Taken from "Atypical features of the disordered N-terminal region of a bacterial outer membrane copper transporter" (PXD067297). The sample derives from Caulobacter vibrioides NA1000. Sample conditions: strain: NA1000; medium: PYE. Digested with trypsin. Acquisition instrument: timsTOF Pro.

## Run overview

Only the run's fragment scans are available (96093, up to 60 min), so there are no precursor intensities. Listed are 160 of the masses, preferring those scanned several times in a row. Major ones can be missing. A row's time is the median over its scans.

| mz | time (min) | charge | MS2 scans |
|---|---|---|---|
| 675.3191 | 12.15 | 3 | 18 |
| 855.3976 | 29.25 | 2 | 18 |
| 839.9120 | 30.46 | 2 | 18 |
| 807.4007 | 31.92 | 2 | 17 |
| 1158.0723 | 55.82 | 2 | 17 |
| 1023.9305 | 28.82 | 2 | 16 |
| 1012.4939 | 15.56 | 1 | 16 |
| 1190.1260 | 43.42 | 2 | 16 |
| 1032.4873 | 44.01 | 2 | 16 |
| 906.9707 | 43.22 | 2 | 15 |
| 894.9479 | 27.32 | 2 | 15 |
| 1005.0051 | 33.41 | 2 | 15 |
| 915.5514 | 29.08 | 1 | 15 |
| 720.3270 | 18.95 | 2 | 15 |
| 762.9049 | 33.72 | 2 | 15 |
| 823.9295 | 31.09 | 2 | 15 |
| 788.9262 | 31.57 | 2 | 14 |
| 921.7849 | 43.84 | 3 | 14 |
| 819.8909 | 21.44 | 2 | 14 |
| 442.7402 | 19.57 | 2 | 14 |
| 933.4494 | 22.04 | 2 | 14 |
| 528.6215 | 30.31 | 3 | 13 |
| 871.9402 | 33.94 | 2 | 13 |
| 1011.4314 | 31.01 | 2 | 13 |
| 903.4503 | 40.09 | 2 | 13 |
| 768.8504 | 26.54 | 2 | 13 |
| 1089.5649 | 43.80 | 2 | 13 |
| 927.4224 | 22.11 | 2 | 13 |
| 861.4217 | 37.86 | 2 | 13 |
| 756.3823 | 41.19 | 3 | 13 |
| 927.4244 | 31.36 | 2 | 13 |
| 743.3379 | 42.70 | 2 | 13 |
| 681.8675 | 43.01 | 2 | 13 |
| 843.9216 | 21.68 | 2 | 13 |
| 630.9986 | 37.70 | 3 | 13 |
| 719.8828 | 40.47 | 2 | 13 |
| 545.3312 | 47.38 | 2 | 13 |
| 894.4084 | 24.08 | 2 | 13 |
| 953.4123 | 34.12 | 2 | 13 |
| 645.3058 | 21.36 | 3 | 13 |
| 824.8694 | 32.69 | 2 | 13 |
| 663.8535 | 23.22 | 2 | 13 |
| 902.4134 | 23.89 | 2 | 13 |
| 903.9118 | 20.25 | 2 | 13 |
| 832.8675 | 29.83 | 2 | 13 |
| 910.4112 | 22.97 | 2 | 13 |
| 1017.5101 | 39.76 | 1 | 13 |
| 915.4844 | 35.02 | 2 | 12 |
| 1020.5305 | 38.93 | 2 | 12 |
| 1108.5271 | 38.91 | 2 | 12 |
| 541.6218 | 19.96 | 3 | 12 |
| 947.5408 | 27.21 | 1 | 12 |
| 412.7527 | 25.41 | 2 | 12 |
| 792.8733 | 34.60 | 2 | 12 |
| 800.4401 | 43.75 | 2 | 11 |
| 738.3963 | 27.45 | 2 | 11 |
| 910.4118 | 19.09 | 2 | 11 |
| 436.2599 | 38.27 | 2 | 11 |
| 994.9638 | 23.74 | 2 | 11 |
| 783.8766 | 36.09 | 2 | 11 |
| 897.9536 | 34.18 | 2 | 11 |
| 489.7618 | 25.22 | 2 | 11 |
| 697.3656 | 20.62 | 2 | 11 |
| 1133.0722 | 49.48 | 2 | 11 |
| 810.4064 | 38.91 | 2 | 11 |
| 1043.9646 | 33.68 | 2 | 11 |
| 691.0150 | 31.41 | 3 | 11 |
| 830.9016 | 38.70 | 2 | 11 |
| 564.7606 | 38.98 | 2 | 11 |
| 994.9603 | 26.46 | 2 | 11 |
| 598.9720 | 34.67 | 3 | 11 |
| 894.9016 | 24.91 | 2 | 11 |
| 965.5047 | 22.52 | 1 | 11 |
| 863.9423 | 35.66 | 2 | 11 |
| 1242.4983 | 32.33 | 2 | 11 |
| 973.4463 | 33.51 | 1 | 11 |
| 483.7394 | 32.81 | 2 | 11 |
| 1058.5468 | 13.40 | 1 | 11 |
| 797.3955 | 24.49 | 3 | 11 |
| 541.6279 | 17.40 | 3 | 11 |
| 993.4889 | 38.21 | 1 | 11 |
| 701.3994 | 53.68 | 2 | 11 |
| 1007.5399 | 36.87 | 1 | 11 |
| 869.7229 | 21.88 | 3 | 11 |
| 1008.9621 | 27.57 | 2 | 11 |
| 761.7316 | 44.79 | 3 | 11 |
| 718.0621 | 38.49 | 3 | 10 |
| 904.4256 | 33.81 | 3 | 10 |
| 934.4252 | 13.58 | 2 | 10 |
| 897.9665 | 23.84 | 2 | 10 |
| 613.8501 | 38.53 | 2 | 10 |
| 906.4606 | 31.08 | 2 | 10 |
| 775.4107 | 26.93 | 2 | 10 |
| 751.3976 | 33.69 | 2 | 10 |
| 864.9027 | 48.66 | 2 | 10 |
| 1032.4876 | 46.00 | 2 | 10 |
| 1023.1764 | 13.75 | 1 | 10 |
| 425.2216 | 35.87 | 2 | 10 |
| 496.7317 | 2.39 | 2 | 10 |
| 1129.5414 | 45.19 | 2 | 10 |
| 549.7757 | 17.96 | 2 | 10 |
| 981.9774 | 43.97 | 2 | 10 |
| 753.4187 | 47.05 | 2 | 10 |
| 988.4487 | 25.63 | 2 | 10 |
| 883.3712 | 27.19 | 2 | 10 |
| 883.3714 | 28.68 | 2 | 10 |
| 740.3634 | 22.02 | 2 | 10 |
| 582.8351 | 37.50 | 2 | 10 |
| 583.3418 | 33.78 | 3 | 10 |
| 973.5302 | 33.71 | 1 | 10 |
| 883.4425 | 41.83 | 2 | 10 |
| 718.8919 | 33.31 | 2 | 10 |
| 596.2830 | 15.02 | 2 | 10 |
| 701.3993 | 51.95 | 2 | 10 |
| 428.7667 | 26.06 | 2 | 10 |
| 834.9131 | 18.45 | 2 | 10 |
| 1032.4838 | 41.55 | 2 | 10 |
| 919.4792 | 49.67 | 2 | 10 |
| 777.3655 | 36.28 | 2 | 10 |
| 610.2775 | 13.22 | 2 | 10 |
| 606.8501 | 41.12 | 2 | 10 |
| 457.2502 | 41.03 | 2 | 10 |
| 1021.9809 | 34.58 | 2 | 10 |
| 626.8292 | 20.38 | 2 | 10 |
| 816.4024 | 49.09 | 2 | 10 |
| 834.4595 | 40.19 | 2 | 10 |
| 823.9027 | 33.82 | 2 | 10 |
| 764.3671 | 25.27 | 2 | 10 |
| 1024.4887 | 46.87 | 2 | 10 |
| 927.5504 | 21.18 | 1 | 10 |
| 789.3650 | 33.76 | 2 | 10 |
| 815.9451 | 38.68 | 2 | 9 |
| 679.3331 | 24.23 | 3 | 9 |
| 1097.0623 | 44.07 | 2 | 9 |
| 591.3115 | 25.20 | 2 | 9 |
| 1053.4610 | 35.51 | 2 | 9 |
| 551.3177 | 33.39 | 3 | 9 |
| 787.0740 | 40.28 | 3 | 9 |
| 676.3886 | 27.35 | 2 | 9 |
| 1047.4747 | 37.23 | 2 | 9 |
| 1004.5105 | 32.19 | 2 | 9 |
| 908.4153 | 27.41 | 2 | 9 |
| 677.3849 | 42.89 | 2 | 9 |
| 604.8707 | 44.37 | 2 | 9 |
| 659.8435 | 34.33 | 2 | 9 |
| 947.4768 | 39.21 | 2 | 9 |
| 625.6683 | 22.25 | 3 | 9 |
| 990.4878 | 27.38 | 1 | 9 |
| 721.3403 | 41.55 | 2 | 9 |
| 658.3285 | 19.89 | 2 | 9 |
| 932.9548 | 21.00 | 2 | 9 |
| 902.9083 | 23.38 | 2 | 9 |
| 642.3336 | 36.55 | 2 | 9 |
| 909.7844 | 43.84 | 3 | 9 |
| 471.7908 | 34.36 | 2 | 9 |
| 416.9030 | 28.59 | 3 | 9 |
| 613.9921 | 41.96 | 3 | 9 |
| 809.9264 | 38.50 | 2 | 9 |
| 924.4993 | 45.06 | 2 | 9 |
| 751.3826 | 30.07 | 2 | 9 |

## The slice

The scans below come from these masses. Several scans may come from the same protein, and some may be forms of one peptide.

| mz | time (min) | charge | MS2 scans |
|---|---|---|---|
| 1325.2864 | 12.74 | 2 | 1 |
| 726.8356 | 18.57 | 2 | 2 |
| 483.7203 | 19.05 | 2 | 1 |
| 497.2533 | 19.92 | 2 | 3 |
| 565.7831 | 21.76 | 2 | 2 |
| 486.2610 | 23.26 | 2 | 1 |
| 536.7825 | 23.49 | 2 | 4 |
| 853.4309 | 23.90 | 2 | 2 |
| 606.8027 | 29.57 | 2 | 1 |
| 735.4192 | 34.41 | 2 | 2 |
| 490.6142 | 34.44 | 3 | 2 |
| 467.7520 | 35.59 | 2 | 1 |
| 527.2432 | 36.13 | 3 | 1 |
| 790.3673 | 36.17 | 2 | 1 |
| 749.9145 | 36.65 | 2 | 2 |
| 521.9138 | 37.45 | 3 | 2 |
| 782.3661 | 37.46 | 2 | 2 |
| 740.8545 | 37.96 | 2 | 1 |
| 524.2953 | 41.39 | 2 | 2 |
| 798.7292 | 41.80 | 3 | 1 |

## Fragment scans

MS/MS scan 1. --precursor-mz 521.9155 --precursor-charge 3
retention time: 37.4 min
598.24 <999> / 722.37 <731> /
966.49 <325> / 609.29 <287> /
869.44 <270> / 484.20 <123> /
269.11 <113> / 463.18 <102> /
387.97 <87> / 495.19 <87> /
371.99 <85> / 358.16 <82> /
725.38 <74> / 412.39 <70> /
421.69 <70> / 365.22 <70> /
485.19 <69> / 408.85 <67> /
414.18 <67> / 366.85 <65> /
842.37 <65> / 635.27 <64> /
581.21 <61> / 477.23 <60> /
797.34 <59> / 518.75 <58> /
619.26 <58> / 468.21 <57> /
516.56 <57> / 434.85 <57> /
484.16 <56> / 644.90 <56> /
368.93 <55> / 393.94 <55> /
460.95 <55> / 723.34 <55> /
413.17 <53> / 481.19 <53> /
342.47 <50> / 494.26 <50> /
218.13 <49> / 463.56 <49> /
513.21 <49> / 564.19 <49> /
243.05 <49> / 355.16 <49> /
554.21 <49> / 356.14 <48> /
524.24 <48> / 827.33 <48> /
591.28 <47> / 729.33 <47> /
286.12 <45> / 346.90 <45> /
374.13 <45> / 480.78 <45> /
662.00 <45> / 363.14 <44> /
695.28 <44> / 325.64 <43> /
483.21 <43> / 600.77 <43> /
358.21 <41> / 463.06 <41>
Peak identities: 365.22 = y3, 494.26 = y4, 609.29 = y5, 722.37 = y6, 869.44 = y7, 966.49 = y8, 269.11 = b2, 356.14 = b3, 484.20 = b4, 598.24 = b5, 695.28 = b6, 842.37 = b7, 421.69 = b7++, 477.23 = y4-NH3, 591.28 = y5-H2O, 581.21 = b5-NH3, 413.17 = b7-NH3++, 358.16 = internal LDE, 463.18 = internal DEFA
Matches:
#1 MHSQNPFLDEFAK - 99%

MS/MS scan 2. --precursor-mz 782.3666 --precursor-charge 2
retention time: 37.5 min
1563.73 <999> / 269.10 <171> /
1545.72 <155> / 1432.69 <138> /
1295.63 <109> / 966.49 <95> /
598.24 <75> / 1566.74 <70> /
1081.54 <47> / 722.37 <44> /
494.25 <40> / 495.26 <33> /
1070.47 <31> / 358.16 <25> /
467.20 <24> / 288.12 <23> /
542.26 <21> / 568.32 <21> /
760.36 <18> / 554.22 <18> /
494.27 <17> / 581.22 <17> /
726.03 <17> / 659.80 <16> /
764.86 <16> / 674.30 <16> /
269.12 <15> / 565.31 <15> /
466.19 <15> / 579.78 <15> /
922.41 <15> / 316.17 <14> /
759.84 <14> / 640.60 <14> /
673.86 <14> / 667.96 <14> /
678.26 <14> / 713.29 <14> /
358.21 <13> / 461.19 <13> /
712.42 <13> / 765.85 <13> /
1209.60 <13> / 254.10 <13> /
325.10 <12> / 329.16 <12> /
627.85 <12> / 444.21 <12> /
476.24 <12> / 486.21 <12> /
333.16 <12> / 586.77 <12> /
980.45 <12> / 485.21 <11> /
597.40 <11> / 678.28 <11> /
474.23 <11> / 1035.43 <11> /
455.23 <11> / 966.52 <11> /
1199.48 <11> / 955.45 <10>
The same neutral mass as scan 1, at another charge and at about the same time. Shared peaks include scan 1's b2, b5, y4, y6 and y8.
Peak identities: 494.27 = y4, 722.37 = y6, 966.49 = y8, 1295.63 = y11, 1432.69 = y12, 269.10 = b2, 598.24 = b5, 955.45 = b8, 1070.47 = b9, 466.19 = b4-H2O, 581.22 = b5-NH3, 678.26 = b6-NH3, 1563.73 = p, 358.16 = internal LDE, 358.21 = internal PFL, 467.20 = internal HSQN
Matches:
#1 MHSQNPFLDEFAK - 99%

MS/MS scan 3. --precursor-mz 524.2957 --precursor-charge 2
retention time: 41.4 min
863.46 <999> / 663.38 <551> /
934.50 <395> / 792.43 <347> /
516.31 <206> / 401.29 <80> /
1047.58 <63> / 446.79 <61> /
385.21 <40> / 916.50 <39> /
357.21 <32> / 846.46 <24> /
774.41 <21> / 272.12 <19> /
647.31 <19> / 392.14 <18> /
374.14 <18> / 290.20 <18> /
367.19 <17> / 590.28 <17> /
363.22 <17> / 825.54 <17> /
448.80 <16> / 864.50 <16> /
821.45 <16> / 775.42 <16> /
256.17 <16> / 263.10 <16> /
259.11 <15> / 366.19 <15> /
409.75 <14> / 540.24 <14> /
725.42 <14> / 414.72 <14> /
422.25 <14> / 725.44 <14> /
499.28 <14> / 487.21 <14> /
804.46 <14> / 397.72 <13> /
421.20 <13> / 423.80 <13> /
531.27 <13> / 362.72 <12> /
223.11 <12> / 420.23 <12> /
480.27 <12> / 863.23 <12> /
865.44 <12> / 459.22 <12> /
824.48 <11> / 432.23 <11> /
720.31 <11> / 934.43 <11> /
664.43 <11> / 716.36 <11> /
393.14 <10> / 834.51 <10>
Peak identities: 401.29 = y3, 516.31 = y4, 663.38 = y5, 792.43 = y6, 863.46 = y7, 432.23 = y7++, 934.50 = y8, 256.17 = b3, 385.21 = b4, 647.31 = b6, 499.28 = y4-NH3, 916.50 = y8-H2O, 357.21 = a4, 1047.58 = p, 263.10 = internal FD, 272.12 = internal AAE, 374.14 = internal EFD-H2O, 392.14 = internal EFD
Matches:
#1 LAAEFDLIR - 99%

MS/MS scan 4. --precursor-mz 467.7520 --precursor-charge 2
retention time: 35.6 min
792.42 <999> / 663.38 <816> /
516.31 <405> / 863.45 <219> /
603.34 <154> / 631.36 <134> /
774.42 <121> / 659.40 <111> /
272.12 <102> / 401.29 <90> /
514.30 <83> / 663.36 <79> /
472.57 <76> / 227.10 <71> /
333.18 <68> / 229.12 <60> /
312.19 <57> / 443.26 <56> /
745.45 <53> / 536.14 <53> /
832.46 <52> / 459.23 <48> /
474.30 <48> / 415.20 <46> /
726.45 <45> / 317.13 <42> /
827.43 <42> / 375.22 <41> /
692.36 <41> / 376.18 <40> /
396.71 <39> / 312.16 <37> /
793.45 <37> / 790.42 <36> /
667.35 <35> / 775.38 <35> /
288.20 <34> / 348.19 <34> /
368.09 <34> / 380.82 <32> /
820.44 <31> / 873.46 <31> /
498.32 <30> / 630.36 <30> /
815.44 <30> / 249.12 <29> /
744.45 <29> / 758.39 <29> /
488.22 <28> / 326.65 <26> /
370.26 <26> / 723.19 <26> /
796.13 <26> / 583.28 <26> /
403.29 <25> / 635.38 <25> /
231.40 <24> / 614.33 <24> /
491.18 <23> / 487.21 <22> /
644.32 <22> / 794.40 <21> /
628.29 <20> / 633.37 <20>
Relative to scan 3, the neutral mass is about 113.09 Da lighter. The peaks in common include that scan's y3, y4, y5, y6 and y7. Moved by the same mass: scan 3's b4 to 272.12 (b3 here).
Peak identities: 288.20 = y2, 401.29 = y3, 516.31 = y4, 663.38 = y5, 792.42 = y6, 396.71 = y6++, 863.45 = y7, 272.12 = b3, 774.42 = y6-H2O, 775.38 = y6-NH3, 459.23 = p-NH3++, 229.12 = internal DL, 376.18 = internal FDL
Matches:
#1 AAEFDLIR - 99%

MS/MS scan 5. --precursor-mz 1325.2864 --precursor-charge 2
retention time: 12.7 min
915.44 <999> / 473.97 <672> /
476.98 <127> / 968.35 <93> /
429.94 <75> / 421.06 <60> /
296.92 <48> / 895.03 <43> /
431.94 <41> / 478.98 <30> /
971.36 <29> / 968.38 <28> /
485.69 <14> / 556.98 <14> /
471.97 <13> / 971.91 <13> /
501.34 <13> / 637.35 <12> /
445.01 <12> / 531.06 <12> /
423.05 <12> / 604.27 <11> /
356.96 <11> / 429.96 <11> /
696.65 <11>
Peak identities: none made
Matches: no reliable match

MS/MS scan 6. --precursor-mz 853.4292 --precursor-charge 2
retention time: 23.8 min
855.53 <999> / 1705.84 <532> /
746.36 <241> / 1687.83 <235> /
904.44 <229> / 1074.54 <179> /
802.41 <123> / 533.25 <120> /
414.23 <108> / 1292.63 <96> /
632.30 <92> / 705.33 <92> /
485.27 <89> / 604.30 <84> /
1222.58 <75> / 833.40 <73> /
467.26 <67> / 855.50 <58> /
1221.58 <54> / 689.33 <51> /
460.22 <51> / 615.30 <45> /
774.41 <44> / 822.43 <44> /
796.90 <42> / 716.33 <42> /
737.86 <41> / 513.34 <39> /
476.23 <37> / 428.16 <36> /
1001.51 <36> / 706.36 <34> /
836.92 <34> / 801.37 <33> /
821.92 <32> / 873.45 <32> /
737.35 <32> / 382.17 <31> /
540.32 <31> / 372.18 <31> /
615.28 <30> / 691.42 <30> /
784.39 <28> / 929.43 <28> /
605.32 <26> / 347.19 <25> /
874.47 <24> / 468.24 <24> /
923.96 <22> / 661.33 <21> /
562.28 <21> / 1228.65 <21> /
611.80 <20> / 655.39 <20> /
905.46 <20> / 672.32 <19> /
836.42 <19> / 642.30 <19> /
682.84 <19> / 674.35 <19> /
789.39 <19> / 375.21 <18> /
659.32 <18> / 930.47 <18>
Peak identities: 347.19 = y3, 476.23 = y4, 533.25 = y5, 604.30 = y6, 705.33 = y7, 833.40 = y8, 904.44 = y9, 1074.54 = y11, 1221.58 = y12, 1292.63 = y13, 746.36 = y15++, 796.90 = y16++, 414.23 = b4, 485.27 = b5, 632.30 = b6, 689.33 = b7, 802.41 = b8, 873.45 = b9, 1001.51 = b10, 737.35 = y15-H2O++, 737.86 = y15-NH3++, 467.26 = b5-H2O, 468.24 = b5-NH3, 615.28 = b6-NH3, 784.39 = b8-H2O, 774.41 = a8, 1705.84 = p, 1222.58 = y12 isotope
Matches:
#1 LTQAAM[+15.9949]GIAQTAGEEAK - 99%

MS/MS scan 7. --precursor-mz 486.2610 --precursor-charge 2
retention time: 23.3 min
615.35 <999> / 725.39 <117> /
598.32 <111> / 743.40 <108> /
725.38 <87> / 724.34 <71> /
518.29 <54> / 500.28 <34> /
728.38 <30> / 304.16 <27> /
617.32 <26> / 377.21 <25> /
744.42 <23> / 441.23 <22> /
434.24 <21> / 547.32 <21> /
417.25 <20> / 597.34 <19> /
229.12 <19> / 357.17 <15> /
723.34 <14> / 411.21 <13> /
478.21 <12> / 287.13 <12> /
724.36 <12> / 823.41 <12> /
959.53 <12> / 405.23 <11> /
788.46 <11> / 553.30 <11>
Peak identities: 304.16 = y2, 417.25 = y3, 518.29 = y4, 615.35 = y5, 743.40 = y6, 229.12 = b2, 357.17 = b3, 287.13 = y2-NH3, 597.34 = y5-H2O, 598.32 = y5-NH3, 725.39 = y6-H2O, 441.23 = internal PTLE
Matches:
#1 DLQPTLER - 99%

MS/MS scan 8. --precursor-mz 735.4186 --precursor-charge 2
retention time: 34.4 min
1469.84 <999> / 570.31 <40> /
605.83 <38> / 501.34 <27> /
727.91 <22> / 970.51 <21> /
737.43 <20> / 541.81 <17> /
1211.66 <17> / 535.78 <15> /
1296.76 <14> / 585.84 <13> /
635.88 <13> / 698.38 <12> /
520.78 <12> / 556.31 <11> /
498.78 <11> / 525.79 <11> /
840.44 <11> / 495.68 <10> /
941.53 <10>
Peak identities: 501.34 = y5, 585.84 = y11++, 570.31 = b11++, 605.83 = b12++, 541.81 = y10-NH3++, 525.79 = b10-H2O++, 1469.84 = p
Matches:
#1 AEVAALREEVAALK - 90%

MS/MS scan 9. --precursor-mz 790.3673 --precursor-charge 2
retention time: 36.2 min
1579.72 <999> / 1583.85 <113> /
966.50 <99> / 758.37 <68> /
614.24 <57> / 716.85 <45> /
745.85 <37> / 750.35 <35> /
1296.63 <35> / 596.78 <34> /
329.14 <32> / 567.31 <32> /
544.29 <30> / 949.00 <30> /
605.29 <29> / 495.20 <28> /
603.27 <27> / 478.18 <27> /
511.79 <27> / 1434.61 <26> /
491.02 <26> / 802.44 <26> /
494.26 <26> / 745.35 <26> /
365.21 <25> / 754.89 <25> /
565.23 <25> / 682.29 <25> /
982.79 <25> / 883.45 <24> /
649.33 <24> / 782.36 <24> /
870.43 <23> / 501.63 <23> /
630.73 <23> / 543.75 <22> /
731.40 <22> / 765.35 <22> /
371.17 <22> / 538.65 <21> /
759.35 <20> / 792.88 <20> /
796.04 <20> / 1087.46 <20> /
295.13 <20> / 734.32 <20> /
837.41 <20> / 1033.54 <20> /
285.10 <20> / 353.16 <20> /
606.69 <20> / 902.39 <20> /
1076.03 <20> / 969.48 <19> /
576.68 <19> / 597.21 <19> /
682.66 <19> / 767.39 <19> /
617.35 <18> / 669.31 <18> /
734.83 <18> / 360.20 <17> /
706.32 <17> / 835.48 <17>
Against scan 1, the neutral mass is about 16.00 Da heavier. Recurring here: that scan's y3, y4 and y8. Shifted by that mass: scan 1's b2 to 285.10, b5 to 614.24.
Peak identities: 365.21 = y3, 494.26 = y4, 966.50 = y8, 716.85 = y12++, 285.10 = b2, 614.24 = b5, 543.75 = b9++, 597.21 = b5-NH3, 758.37 = p-CH4SO++, 1579.72 = p
Matches:
#1 M[+15.9949]HSQNPFLDEFAK - 90%

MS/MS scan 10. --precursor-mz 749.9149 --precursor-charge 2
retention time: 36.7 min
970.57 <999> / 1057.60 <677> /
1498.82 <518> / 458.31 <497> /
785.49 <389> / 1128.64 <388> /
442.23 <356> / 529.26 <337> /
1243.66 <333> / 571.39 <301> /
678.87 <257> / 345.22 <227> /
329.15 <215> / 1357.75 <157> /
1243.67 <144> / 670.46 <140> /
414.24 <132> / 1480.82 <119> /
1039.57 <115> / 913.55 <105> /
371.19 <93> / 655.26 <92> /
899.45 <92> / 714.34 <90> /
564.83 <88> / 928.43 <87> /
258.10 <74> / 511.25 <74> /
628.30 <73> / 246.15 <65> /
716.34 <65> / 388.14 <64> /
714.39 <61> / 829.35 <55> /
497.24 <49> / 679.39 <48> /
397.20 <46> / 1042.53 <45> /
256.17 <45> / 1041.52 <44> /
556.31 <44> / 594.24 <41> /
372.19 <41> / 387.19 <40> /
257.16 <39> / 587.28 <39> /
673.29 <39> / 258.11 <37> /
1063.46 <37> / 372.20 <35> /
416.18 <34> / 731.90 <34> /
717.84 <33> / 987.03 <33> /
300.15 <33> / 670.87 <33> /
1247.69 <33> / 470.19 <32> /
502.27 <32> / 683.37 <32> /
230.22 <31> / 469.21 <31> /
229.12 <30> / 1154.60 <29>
Peak identities: 246.15 = y2, 345.22 = y3, 458.31 = y4, 571.39 = y5, 670.46 = y6, 785.49 = y7, 913.55 = y8, 970.57 = y9, 1057.60 = y10, 1128.64 = y11, 564.83 = y11++, 1243.66 = y12, 678.87 = y13++, 714.39 = y14++, 256.17 = b3, 371.19 = b4, 442.23 = b5, 529.26 = b6, 714.34 = b8, 928.43 = b10, 1041.52 = b11, 1154.60 = b12, 1039.57 = y10-H2O, 556.31 = y11-NH3++, 511.25 = b6-H2O, 414.24 = a5, 1498.82 = p, 387.19 = internal IDAS, 388.14 = internal SGQD, 1042.53 = b11 isotope
Matches:
#1 AAIDASGQDVILVAR - 99%

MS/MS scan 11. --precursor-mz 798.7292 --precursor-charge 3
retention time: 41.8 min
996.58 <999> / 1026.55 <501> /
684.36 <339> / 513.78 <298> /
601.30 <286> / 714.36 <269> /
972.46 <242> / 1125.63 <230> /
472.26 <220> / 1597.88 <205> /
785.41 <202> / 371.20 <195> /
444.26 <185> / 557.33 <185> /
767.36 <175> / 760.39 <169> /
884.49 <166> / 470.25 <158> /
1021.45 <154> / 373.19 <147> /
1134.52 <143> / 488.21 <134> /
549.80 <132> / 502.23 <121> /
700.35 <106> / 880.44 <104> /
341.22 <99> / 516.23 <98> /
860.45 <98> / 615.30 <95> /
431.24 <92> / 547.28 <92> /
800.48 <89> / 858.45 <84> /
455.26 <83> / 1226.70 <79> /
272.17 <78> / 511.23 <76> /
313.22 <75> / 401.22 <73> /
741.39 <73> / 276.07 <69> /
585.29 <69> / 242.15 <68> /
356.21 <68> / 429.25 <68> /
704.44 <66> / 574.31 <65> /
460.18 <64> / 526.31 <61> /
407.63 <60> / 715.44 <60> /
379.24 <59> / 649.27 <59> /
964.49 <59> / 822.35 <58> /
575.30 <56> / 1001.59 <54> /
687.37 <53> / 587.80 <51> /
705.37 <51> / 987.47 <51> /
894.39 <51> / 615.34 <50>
Peak identities: 557.33 = y5, 858.45 = y8, 1026.55 = y10, 513.78 = y10++, 687.37 = y13++, 242.15 = b3, 547.28 = b6, 1021.45 = b11, 1134.52 = b12, 741.39 = y7-H2O, 371.20 = y7-H2O++
Matches:
#1 LGAYAAAGADC[+57.0215]LYAPAVSDPAEIK - 90%
Probably co-isolated: MGLAVEPVSTQVIPR [z=2] - 272.17 = y2, 373.19 = b4, 472.26 = b5, 601.30 = b6, 996.58 = y9, 1125.63 = y10

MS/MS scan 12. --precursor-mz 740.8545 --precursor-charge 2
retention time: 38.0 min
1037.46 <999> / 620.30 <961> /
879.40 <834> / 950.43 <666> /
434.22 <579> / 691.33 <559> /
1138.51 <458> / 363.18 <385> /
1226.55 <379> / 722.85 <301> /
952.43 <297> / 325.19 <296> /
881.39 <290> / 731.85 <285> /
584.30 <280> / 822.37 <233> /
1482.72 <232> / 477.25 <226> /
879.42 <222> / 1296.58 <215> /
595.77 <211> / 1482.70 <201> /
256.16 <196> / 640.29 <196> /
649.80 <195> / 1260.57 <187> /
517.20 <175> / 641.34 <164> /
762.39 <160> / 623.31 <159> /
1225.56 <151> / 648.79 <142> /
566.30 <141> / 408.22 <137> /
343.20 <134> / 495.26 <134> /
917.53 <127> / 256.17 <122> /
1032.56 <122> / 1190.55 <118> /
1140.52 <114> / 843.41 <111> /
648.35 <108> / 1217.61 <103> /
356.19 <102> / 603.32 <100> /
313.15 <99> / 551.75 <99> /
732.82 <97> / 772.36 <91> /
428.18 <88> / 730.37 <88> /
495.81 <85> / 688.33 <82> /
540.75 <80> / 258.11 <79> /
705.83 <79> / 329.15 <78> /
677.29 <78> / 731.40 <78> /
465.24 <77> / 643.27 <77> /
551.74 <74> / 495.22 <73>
Peak identities: 363.18 = y3, 434.22 = y4, 620.30 = y5, 691.33 = y6, 822.37 = y7, 879.40 = y8, 950.43 = y9, 1037.46 = y10, 1138.51 = y11, 1296.58 = y13, 648.79 = y13++, 343.20 = b4, 325.19 = b4-H2O, 584.30 = b7-H2O, 772.36 = b9-H2O, 843.41 = b10-H2O, 731.85 = p-H2O++
Matches:
#1 ALASTSAGMAWAMGR - 99%

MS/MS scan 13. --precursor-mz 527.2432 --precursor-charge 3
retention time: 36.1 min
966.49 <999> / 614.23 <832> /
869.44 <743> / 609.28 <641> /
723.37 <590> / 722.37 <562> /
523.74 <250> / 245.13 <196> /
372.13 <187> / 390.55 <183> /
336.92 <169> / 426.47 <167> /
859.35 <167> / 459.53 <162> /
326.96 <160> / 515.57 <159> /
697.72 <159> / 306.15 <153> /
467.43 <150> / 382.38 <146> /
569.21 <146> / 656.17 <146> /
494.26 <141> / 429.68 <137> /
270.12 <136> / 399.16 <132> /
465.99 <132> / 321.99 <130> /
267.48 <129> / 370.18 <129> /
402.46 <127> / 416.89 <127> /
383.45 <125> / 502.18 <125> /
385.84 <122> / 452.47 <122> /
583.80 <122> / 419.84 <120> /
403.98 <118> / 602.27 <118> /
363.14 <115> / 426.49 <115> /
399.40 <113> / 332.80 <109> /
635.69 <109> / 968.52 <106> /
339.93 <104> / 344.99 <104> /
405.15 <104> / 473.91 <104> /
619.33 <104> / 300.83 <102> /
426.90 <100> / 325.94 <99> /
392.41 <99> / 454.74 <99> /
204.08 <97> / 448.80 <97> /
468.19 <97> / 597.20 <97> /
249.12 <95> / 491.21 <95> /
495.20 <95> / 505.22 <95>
Same neutral mass as scan 9, in a different charge state and at about the same time. Recurring here: scan 9's b5, y4 and y8.
Peak identities: 494.26 = y4, 609.28 = y5, 722.37 = y6, 869.44 = y7, 966.49 = y8, 372.13 = b3, 614.23 = b5, 429.68 = b7++, 597.20 = b5-NH3
Matches:
#1 M[+15.9949]HSQNPFLDEFAK - 99%

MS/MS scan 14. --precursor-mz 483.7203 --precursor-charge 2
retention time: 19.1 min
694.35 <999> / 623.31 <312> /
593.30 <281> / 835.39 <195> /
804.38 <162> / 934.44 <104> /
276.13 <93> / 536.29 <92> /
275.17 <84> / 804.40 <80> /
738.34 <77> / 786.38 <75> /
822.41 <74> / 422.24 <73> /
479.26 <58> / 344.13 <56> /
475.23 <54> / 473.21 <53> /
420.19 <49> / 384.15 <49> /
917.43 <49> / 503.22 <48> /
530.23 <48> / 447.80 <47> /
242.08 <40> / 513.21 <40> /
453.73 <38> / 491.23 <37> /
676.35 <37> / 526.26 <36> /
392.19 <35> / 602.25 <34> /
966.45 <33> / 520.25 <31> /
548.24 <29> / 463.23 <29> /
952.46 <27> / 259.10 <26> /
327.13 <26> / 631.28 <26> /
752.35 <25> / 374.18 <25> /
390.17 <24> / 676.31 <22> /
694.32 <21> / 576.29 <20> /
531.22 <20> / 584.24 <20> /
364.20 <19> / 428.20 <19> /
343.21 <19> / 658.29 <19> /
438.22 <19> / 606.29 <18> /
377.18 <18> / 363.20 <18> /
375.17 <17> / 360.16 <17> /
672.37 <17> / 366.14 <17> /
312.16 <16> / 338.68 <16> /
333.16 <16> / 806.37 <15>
Peak identities: 363.20 = y3, 526.26 = y4, 623.31 = y5, 312.16 = y5++, 738.34 = y6, 835.39 = y7, 344.13 = b3, 606.29 = y5-NH3
Matches:
#1 MPDPYSTR - 99%

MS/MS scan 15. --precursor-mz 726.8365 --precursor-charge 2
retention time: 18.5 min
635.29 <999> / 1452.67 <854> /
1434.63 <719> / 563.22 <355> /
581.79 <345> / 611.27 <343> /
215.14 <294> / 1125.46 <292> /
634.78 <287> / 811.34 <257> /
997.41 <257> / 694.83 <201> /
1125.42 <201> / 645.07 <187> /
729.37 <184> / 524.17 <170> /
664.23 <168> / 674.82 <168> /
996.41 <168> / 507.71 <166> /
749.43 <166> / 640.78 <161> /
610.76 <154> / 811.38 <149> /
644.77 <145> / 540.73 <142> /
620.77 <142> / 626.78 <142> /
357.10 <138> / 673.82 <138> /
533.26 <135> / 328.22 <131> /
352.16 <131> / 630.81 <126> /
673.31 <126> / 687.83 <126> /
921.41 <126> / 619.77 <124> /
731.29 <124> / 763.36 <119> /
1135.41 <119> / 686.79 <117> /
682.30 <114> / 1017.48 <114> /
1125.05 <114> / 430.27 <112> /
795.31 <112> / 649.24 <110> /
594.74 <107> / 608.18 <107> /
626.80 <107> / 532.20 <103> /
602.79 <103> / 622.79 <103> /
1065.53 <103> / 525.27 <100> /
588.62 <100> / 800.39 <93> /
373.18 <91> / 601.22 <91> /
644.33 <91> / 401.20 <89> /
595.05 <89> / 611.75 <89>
Peak identities: none made
Matches: no peptide assigned

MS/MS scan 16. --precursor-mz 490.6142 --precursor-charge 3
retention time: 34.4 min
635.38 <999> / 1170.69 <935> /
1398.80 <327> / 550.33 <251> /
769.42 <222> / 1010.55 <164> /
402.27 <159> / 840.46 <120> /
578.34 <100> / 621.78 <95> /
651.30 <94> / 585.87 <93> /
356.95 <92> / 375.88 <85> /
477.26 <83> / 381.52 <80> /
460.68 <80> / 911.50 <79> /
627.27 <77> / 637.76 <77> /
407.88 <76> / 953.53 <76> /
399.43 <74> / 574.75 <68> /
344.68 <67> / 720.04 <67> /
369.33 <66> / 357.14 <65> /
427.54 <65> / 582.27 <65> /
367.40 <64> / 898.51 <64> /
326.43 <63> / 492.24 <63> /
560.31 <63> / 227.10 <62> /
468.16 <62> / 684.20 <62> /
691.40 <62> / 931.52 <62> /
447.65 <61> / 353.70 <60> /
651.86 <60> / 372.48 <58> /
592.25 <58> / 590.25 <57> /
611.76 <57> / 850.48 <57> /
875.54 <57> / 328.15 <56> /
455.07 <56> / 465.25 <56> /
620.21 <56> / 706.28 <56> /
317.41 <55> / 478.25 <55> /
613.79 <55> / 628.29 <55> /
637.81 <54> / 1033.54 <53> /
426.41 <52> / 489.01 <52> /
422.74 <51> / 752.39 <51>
Peak identities: 402.27 = y4, 550.33 = y10++, 1170.69 = y11, 635.38 = y12++, 1398.80 = y13, 840.46 = b8, 898.51 = y8-NH3, 691.40 = y13-NH3++
Matches:
#1 AEVAALREEVAALK - 90%

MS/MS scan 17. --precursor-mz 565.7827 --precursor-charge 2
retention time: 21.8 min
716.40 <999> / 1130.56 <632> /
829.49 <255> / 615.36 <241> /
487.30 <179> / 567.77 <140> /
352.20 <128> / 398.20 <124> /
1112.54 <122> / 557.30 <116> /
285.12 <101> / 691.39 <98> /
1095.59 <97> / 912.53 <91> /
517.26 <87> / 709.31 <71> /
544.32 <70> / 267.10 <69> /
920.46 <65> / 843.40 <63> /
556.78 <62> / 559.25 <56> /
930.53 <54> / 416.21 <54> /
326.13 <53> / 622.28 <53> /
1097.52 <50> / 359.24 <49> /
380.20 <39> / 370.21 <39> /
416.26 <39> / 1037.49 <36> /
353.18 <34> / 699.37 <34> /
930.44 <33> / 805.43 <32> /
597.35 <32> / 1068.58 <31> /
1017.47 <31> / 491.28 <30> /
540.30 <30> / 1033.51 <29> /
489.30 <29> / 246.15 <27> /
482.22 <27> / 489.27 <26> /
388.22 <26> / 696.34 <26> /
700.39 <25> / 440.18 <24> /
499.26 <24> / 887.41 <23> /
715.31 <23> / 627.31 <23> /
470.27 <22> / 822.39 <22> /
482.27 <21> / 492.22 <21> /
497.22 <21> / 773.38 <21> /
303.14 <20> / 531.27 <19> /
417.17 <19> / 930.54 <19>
Peak identities: 246.15 = y2, 416.26 = y4, 544.32 = y5, 715.31 = b7, 556.78 = p-H2O++, 1130.56 = p
Matches:
#1 [+42.0106]-MSAAPSQAVAR - 90%
Probably co-isolated: GGSTITQQLAR [z=2] - 359.24 = y3, 416.21 = b5, 487.30 = y4, 517.26 = b6, 615.36 = y5, 716.40 = y6, 773.38 = b8, 829.49 = y7, 930.54 = y8

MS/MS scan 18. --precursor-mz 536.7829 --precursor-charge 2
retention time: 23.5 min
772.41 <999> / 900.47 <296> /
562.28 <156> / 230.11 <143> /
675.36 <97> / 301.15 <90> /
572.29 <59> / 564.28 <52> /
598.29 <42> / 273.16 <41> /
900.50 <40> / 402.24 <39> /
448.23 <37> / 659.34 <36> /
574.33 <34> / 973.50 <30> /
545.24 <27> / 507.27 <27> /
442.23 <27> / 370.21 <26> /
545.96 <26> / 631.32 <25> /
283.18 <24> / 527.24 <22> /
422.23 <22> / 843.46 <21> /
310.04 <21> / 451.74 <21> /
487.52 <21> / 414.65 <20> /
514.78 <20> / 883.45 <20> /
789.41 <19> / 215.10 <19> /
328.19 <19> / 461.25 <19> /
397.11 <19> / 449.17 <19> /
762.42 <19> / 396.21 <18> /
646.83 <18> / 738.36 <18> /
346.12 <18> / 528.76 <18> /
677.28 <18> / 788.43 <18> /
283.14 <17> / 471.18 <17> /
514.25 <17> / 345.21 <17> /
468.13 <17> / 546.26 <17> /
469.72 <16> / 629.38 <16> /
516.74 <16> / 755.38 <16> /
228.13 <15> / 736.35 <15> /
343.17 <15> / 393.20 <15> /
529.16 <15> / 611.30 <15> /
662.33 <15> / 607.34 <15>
Peak identities: 448.23 = y3, 562.28 = y4, 675.36 = y5, 772.41 = y6, 843.46 = y7, 422.23 = y7++, 900.47 = y8, 230.11 = b3, 301.15 = b4, 545.24 = y4-NH3, 755.38 = y6-NH3, 883.45 = y8-NH3, 442.23 = y8-NH3++, 283.14 = b4-H2O, 273.16 = a4
Matches:
#1 TAGAPLNC[+57.0215]IR - 99%

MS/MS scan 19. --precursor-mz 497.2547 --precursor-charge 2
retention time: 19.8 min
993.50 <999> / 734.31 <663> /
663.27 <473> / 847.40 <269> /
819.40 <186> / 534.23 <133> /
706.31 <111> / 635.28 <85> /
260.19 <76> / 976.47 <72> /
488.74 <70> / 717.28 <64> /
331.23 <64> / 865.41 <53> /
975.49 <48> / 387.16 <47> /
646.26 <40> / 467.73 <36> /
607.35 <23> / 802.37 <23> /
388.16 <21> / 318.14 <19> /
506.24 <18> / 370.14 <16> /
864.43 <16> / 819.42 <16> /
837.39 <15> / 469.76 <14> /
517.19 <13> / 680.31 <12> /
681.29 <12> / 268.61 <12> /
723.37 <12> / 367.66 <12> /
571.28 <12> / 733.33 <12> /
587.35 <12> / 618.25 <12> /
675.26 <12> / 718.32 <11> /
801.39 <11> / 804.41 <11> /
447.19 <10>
Peak identities: 260.19 = y2, 331.23 = y3, 607.35 = y5, 837.39 = y7, 387.16 = b3, 534.23 = b4, 663.27 = b5, 734.31 = b6, 367.66 = b6++, 847.40 = b7, 819.40 = y7-H2O, 370.14 = b3-NH3, 646.26 = b5-NH3, 717.28 = b6-NH3, 506.24 = a4, 635.28 = a5, 706.31 = a6, 488.74 = p-NH3++, 993.50 = p
Matches:
#1 RDDFEALK - 99%

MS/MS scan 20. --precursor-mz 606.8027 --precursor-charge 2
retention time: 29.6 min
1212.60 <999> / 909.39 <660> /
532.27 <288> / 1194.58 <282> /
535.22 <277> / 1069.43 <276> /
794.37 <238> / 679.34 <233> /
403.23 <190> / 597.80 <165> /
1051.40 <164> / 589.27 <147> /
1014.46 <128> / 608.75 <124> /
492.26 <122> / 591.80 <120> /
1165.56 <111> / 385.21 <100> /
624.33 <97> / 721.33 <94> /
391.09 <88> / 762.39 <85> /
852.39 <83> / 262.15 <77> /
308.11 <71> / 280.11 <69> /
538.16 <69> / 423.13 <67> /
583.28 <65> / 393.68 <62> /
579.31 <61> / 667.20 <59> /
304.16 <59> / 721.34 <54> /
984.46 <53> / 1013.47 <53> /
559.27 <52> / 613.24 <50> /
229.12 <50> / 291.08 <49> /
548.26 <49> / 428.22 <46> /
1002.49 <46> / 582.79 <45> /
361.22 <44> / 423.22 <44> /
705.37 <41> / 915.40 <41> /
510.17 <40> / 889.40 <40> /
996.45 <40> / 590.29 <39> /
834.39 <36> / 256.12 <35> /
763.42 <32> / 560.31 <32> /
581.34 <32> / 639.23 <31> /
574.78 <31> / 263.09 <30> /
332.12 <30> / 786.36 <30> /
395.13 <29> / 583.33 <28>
Peak identities: none made
Matches: no reliable match

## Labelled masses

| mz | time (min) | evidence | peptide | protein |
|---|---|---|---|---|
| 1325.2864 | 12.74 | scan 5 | no label | - |
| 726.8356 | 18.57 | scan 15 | no label | - |
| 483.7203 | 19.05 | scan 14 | MPDPYSTR | PEP phosphonomutase related enzyme (A0A0H3CAU0) |
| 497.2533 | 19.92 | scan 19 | RDDFEALK | BMFP membrane fusogenic protein (A0A0H3C618) |
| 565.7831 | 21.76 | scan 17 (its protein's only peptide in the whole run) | [+42.0106]-MSAAPSQAVAR | GTP-binding protein (A0A290MQT2) (rests on one peptide) |
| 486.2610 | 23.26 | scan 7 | DLQPTLER | PEP phosphonomutase related enzyme (A0A0H3CAU0) |
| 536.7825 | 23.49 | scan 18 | TAGAPLNC[+57.0215]IR | Uncharacterized protein (A0A0H3C6K5) |
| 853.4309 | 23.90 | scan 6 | LTQAAM[+15.9949]GIAQTAGEEAK | BMFP membrane fusogenic protein (A0A0H3C618) |
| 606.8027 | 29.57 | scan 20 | no label | - |
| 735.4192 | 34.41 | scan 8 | AEVAALREEVAALK | BMFP membrane fusogenic protein (A0A0H3C618) |
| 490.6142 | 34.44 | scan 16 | AEVAALREEVAALK | BMFP membrane fusogenic protein (A0A0H3C618) |
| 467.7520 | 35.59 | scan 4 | AAEFDLIR | BMFP membrane fusogenic protein (A0A0H3C618) |
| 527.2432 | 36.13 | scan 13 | M[+15.9949]HSQNPFLDEFAK | BMFP membrane fusogenic protein (A0A0H3C618) |
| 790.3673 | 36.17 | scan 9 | M[+15.9949]HSQNPFLDEFAK | BMFP membrane fusogenic protein (A0A0H3C618) |
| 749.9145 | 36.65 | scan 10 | AAIDASGQDVILVAR | PEP phosphonomutase related enzyme (A0A0H3CAU0) |
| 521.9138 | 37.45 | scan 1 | MHSQNPFLDEFAK | BMFP membrane fusogenic protein (A0A0H3C618) |
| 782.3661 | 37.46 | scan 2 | MHSQNPFLDEFAK | BMFP membrane fusogenic protein (A0A0H3C618) |
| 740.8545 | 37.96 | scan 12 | ALASTSAGMAWAMGR | PEP phosphonomutase related enzyme (A0A0H3CAU0) |
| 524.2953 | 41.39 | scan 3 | LAAEFDLIR | BMFP membrane fusogenic protein (A0A0H3C618) |
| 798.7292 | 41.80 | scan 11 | LGAYAAAGADC[+57.0215]LYAPAVSDPAEIK | PEP phosphonomutase related enzyme (A0A0H3CAU0) |

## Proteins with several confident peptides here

- Scans 1, 2, 3, 4, 6, 8, 9, 13, 16 and 19: 6 peptides of BMFP membrane fusogenic protein (CCNA_00526, A0A0H3C618). These scans cover residues 1-30 and 40-70 of its 85 residues.
- Scans 7, 10, 11, 12 and 14: 5 peptides of PEP phosphonomutase related enzyme (CCNA_01980, A0A0H3CAU0). These scans cover residues 1-8, 42-56, 136-150 and 160-191 of its 255 residues.